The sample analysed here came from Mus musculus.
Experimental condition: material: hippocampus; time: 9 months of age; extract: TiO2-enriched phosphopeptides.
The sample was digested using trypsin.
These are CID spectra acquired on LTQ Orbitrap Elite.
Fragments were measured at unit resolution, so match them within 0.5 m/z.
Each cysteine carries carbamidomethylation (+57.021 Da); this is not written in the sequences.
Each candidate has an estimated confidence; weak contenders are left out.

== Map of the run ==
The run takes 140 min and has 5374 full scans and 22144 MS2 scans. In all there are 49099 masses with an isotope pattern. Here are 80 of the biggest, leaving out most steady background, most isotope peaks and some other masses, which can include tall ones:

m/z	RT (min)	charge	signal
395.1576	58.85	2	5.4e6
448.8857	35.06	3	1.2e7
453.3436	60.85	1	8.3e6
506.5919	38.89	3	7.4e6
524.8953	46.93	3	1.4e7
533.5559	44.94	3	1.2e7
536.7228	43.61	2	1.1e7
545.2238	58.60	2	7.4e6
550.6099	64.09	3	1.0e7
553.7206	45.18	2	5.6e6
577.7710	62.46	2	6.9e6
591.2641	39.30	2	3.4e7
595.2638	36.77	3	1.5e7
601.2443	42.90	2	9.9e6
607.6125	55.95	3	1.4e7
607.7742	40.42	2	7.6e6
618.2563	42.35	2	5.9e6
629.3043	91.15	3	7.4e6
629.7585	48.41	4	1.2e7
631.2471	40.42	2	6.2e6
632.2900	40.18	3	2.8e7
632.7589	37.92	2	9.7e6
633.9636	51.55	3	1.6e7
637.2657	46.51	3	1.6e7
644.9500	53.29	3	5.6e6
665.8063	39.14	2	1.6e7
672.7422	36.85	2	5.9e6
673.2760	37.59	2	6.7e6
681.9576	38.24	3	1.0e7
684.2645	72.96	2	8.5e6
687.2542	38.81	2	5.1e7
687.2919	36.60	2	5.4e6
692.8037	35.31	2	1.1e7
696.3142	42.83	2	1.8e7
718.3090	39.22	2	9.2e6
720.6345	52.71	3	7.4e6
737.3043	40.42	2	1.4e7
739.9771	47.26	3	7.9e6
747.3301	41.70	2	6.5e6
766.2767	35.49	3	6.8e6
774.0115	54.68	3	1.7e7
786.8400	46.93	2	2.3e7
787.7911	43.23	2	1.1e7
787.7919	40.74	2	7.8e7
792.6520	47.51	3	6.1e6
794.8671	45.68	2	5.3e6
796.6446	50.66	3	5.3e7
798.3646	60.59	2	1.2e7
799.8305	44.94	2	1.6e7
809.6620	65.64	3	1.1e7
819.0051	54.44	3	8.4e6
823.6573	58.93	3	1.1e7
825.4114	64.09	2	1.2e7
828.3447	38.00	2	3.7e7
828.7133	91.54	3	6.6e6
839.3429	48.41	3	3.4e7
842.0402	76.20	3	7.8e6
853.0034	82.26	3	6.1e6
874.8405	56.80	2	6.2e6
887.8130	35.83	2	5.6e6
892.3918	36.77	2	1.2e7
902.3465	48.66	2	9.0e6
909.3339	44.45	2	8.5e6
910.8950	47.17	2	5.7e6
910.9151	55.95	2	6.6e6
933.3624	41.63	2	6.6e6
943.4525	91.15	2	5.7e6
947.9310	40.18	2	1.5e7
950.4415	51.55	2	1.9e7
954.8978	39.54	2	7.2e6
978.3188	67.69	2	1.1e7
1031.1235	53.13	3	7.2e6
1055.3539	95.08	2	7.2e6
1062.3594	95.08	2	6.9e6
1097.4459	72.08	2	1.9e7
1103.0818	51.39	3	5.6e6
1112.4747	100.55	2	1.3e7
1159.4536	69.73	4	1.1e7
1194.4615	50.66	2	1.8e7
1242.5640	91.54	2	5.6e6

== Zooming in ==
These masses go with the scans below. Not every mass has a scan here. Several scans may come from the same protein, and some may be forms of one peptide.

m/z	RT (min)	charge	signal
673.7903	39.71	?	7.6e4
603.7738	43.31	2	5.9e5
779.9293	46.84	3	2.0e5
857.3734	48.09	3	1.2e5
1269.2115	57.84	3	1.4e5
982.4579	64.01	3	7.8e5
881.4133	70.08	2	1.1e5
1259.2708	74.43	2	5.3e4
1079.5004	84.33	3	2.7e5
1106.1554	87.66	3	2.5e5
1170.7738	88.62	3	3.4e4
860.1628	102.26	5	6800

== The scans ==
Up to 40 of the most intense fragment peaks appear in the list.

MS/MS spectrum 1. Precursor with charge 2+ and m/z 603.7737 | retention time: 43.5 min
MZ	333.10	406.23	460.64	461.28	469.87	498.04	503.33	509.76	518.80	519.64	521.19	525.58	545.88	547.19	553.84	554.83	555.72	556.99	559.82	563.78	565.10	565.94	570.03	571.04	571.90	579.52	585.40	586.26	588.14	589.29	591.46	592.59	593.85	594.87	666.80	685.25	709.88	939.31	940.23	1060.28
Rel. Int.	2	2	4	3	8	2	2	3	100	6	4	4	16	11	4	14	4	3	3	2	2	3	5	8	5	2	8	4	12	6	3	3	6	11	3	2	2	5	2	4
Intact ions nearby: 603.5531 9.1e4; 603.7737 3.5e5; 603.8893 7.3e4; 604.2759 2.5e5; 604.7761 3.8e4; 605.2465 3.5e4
Suggested sequence: LGPPSS[+79.9663]PSAADK (confidence 75%); alternatively LGPPS[+79.9663]SPSAADK (confidence 20%)
Localization is not certain.
From: Protein EFR3 homolog A (Efr3a, Q8BG67)
Fragment assignments (best match):
333.10	y3
469.87	y10-98(2+) or y9(2+)
518.80	y10(2+)
521.19	b6-98
547.19	y11(2+)
554.83	prec-98(2+)
570.03	y6-18
571.04	y6-17
588.14	y6
594.87	prec-18(2+)
939.31	y9
940.23	y9 13C
1060.28	b11

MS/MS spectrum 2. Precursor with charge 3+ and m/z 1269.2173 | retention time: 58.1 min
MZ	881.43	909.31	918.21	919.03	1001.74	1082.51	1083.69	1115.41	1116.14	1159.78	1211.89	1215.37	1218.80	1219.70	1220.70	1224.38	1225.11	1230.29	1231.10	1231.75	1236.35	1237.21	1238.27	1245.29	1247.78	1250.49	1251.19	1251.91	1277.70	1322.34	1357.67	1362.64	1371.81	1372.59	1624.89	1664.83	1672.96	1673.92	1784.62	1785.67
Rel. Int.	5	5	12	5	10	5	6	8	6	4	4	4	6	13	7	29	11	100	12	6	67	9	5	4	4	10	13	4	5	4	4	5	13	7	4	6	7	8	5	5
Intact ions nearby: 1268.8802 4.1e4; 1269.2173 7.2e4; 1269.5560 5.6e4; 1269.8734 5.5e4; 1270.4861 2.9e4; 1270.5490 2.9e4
Suggested sequence: ETTQPETCDGHGCETVS[+79.9663]PSNSATPVSLGVQSPEHK selected as M+2 (confidence 30%); alternatively ETTQPETCDGHGCETVSPSNSAT[+79.9663]PVSLGVQSPEHK selected as M+2 (confidence 10%); alternatively ETTQPETCDGHGCETVSPSNS[+79.9663]ATPVSLGVQSPEHK selected as M+2 (confidence 5%)
Localization is not certain.
From: Ankyrin-2 (Ank2, Q8C8R3), if the peptide is right
Fragment assignments (best match):
881.43	y8
918.21	y18(2+)
1001.74	y19(2+)
1215.37	b23-98(2+)
1219.70	y34-18(3+) or b34(3+)
1236.35	prec-98(3+)
1277.70	y12
1371.81	y26(2+)
1672.96	y31(2+)
1784.62	b16-18

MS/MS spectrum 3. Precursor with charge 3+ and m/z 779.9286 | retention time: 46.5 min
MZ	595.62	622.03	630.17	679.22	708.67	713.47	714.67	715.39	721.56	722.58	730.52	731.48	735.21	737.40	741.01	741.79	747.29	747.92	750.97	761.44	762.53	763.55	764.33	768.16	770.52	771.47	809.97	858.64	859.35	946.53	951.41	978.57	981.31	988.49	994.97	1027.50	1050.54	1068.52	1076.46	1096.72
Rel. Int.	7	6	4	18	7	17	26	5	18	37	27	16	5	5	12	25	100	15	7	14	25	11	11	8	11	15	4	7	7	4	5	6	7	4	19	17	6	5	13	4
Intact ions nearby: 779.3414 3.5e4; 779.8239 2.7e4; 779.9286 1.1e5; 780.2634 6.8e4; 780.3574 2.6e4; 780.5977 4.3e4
Suggested sequence: SVYSGQDDES[+79.9663]PES[+79.9663]S[+79.9663]PEEQK (confidence 75%)
From: Ankyrin-2 (Ank2, Q8C8R3), if the peptide is right
Fragment assignments:
595.62	y9(2+)
679.22	y10(2+)
722.58	b13-98(2+)
737.40	b7
747.29	prec-98(3+)
762.53	b13-18(2+)
771.47	b13(2+)
809.97	y13-98(2+)
951.41	y15(2+)
981.31	b9
994.97	y16(2+)
1027.50	y17-98(2+)
1050.54	b10-98
1076.46	y17(2+)

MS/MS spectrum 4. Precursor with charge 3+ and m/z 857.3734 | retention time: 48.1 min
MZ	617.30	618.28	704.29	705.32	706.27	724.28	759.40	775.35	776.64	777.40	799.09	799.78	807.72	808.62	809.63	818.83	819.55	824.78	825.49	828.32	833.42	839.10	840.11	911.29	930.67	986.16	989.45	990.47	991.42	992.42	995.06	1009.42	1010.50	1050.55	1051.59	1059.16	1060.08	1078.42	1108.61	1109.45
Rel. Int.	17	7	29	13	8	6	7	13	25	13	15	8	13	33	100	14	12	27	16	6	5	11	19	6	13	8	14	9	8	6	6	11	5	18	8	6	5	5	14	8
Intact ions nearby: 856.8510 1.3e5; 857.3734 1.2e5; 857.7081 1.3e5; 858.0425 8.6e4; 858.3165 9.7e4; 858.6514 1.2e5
Suggested sequence: GSPIVQEPEEASEPKEES[+79.9663]S[+79.9663]PRK (confidence 45%); alternatively GSPIVQEPEEAS[+79.9663]EPKEESS[+79.9663]PRK (confidence 25%); alternatively GS[+79.9663]PIVQEPEEASEPKEESS[+79.9663]PRK (confidence 10%); alternatively GSPIVQEPEEAS[+79.9663]EPKEES[+79.9663]SPRK (confidence 5%)
Localization is not certain.
From: Ankyrin-2 (Ank2, Q8C8R3)
Fragment assignments (best match):
809.63	y20(3+)
824.78	prec-98(3+)
930.67	y15(2+)
995.06	y16(2+)
1059.16	y17(2+)
1108.61	y18(2+)

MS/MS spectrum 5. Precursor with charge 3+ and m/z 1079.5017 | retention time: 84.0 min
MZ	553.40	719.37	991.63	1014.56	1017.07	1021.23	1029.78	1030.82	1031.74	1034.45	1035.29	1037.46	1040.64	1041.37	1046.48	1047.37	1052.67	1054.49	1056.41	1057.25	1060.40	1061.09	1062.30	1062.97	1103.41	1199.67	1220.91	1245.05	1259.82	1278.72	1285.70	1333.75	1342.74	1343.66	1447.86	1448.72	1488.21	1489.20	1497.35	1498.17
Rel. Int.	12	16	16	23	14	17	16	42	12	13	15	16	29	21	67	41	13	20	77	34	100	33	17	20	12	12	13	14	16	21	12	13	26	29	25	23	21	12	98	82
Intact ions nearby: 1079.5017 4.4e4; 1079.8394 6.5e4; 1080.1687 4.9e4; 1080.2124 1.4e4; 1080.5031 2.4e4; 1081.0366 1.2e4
Suggested sequence: VQPPSPLPSSIDSNS[+79.9663]S[+79.9663]PEEATQFQPIVPK (confidence 15%); alternatively VQPPSPLPSSIDS[+79.9663]NSS[+79.9663]PEEATQFQPIVPK (confidence 15%); alternatively VQPPSPLPS[+79.9663]SIDSNSS[+79.9663]PEEATQFQPIVPK (confidence 5%); alternatively VQPPSPLPSS[+79.9663]IDSNSS[+79.9663]PEEATQFQPIVPK (confidence 5%)
Localization is not certain.
From: Ankyrin-2 (Ank2, Q8C8R3), if the peptide is right
Fragment assignments (best match):
553.40	y5
719.37	b7
1040.64	y9-17
1041.37	b20-98(2+)
1259.82	y22(2+)
1278.72	b23(2+)
1333.75	b24-18(2+)
1342.74	b24(2+)
1447.86	b26(2+) or y26-18(2+)
1488.21	b27-18(2+)
1497.35	b27(2+)

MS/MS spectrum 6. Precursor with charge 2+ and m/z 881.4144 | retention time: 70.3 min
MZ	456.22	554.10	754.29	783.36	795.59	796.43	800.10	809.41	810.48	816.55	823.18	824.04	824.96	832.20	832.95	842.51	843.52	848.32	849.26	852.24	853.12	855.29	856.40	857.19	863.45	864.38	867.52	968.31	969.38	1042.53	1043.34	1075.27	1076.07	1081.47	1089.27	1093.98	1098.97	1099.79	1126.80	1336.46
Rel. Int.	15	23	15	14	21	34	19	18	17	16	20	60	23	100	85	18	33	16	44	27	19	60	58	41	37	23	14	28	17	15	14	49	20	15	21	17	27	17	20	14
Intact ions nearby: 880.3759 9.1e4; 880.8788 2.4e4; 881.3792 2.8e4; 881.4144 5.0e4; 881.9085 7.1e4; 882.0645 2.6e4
Suggested sequence: GIS[+79.9663]QTNLITTVT[+79.9663]PEK (confidence 70%); alternatively GISQT[+79.9663]NLITTVT[+79.9663]PEK (confidence 15%)
Localization is not certain.
From: Band 4.1-like protein 3 (Epb41l3, Q9WV92)
Fragment assignments (best match):
456.22	y4-98
554.10	y4
754.29	y6
796.43	y13(2+)
809.41	b8-98
832.20	prec-98(2+)
855.29	y7
968.31	y8
969.38	y8 13C
1081.47	y9

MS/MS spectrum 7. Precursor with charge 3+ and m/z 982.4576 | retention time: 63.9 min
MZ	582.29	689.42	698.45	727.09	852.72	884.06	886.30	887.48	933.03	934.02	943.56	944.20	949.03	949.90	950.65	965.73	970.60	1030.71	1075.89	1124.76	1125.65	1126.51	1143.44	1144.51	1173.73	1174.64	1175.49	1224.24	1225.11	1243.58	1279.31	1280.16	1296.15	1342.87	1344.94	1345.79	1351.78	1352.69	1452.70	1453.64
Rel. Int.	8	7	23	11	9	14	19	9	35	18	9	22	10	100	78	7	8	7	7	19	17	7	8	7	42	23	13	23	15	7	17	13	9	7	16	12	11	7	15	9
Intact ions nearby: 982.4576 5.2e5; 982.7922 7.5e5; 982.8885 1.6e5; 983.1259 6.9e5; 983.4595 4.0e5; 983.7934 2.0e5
Suggested sequence: PCLQTPVTSERGS[+79.9663]PIVQEPEEASEPK (confidence 70%); alternatively PCLQTPVTS[+79.9663]ERGSPIVQEPEEASEPK (confidence 10%); alternatively PCLQTPVT[+79.9663]SERGSPIVQEPEEASEPK (confidence 5%)
Localization is not certain.
From: Ankyrin-2 (Ank2, Q8C8R3)
Fragment assignments (best match):
582.29	b5-18
698.45	b13-98(2+)
727.09	y13(2+)
886.30	y8
887.48	y8 13C
949.90	prec-98(3+)
1124.76	y21-98(2+) or y20(2+)
1173.73	y21(2+)
1224.24	y22(2+)
1243.58	b22(2+)
1342.87	b24-18(2+)
1344.94	y24(2+)
1351.78	b24(2+)
1452.70	y13
1453.64	y13 13C

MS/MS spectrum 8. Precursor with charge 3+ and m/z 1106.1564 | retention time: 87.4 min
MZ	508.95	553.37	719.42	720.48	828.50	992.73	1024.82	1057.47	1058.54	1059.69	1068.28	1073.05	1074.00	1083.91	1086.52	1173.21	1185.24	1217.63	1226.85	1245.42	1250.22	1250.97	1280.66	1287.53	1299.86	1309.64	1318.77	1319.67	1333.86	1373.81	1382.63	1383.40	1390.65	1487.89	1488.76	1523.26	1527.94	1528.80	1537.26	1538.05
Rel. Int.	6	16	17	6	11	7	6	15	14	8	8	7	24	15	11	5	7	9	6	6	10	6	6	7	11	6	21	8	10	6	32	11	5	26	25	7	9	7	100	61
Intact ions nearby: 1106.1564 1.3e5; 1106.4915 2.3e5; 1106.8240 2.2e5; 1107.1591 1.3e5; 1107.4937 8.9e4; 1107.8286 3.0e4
Suggested sequence: VQPPSPLPSSIDS[+79.9663]NS[+79.9663]S[+79.9663]PEEATQFQPIVPK (confidence 15%); alternatively VQPPSPLPS[+79.9663]S[+79.9663]IDSNSS[+79.9663]PEEATQFQPIVPK (confidence 10%); alternatively VQPPSPLPS[+79.9663]SIDSNS[+79.9663]S[+79.9663]PEEATQFQPIVPK (confidence 10%); alternatively VQPPSPLPSS[+79.9663]IDSNS[+79.9663]S[+79.9663]PEEATQFQPIVPK (confidence 10%)
Localization is not certain.
From: Ankyrin-2 (Ank2, Q8C8R3), if the peptide is right
Fragment assignments (best match):
553.37	y5
719.42	b7
720.48	b7 13C
828.50	y7
1057.47	y9
1287.53	b13-98
1299.86	y22(2+)
1309.64	b23-18(2+)
1318.77	b23(2+)
1333.86	b24-98(2+)
1373.81	b24-18(2+)
1382.63	b24(2+)
1487.89	b26(2+) or y26-18(2+)
1537.26	b27(2+)

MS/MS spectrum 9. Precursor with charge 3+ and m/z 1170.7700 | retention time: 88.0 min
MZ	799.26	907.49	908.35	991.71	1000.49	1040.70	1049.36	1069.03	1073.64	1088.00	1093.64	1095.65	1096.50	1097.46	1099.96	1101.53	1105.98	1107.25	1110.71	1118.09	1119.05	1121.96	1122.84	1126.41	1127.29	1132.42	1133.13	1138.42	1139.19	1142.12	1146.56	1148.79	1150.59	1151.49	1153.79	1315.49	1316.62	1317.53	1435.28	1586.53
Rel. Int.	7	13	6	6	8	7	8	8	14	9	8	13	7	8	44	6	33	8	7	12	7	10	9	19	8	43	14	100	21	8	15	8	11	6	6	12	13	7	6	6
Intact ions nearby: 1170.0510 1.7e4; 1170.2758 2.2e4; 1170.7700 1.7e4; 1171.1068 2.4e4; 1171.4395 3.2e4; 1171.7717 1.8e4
Suggested sequence: ES[+79.9663]ESSDHPPMVS[+79.9663]EEDIS[+79.9663]VGYSTFQDCLPK (confidence 10%); alternatively ESES[+79.9663]SDHPPMVS[+79.9663]EEDIS[+79.9663]VGYSTFQDCLPK (confidence 10%); alternatively ESESS[+79.9663]DHPPMVS[+79.9663]EEDIS[+79.9663]VGYSTFQDCLPK (confidence 10%)
Localization is not certain.
From: Ankyrin-2 (Ank2, Q8C8R3), if the peptide is right
Fragment assignments (best match):
799.26	y14-98(2+)
907.49	y7
908.35	y7 13C
1069.03	y18-98(2+)
1095.65	y9
1096.50	y9 13C
1118.09	y18(2+) or b19-18(2+)
1138.42	prec-98(3+)
1315.49	y11

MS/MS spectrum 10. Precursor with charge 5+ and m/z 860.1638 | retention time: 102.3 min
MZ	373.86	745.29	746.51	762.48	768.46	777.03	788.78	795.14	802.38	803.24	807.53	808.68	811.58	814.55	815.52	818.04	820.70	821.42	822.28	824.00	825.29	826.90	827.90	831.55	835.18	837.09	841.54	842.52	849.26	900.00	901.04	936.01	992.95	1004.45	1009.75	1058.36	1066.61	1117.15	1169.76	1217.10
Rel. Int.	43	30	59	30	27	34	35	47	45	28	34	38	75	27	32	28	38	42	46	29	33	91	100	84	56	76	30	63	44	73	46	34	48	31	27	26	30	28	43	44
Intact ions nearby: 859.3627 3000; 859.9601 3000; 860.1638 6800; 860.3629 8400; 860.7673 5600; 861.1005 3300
Suggested sequence: LIPLLEQPVTEDDS[+79.9663]EEEFFDAPCS[+79.9663]PLEECPQVSCR selected as M+1 (confidence 35%); alternatively LIPLLEQPVT[+79.9663]EDDSEEEFFDAPCS[+79.9663]PLEECPQVSCR selected as M+1 (confidence 20%)
Localization is not certain.
From: Intermembrane lipid transfer protein VPS13A (Vps13a, Q5H8C4), if the peptide is right
Fragment assignments (best match):
373.86	y6(2+)
746.51	y6
807.53	b7
900.00	y14(2+)
1009.75	b17(2+)
1066.61	y17(2+)

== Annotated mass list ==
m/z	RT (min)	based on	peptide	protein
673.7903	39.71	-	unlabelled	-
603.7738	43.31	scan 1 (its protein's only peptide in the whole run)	LGPPSS[+79.9663]PSAADK (site uncertain)	Efr3a (rests on one peptide)
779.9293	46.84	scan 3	SVYSGQDDES[+79.9663]PES[+79.9663]S[+79.9663]PEEQK (uncertain)	Ank2, if the peptide is right
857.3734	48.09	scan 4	GSPIVQEPEEASEPKEES[+79.9663]S[+79.9663]PRK (site uncertain)	Ank2
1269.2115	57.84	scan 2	ETTQPETCDGHGCETVS[+79.9663]PSNSATPVSLGVQSPEHK selected as M+2 (only a guess)	Ank2, if the peptide is right
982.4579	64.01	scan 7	PCLQTPVTSERGS[+79.9663]PIVQEPEEASEPK (site uncertain)	Ank2
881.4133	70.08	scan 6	GIS[+79.9663]QTNLITTVT[+79.9663]PEK (site uncertain)	Epb41l3
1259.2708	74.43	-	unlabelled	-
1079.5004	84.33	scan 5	VQPPSPLPSSIDSNS[+79.9663]S[+79.9663]PEEATQFQPIVPK (only a guess)	Ank2, if the peptide is right
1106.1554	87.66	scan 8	VQPPSPLPSSIDS[+79.9663]NS[+79.9663]S[+79.9663]PEEATQFQPIVPK (only a guess)	Ank2, if the peptide is right
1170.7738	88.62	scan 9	ES[+79.9663]ESSDHPPMVS[+79.9663]EEDIS[+79.9663]VGYSTFQDCLPK (only a guess)	Ank2, if the peptide is right
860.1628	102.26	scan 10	LIPLLEQPVTEDDS[+79.9663]EEEFFDAPCS[+79.9663]PLEECPQVSCR selected as M+1 (only a guess)	Vps13a, if the peptide is right

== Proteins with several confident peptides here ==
- Scans 4 and 7: 2 peptides of Ankyrin-2 (Ank2, Q8C8R3). These scans cover residues 3752-3784 of its 3898 residues. Scans 2, 3, 5, 8 and 9 may belong here too.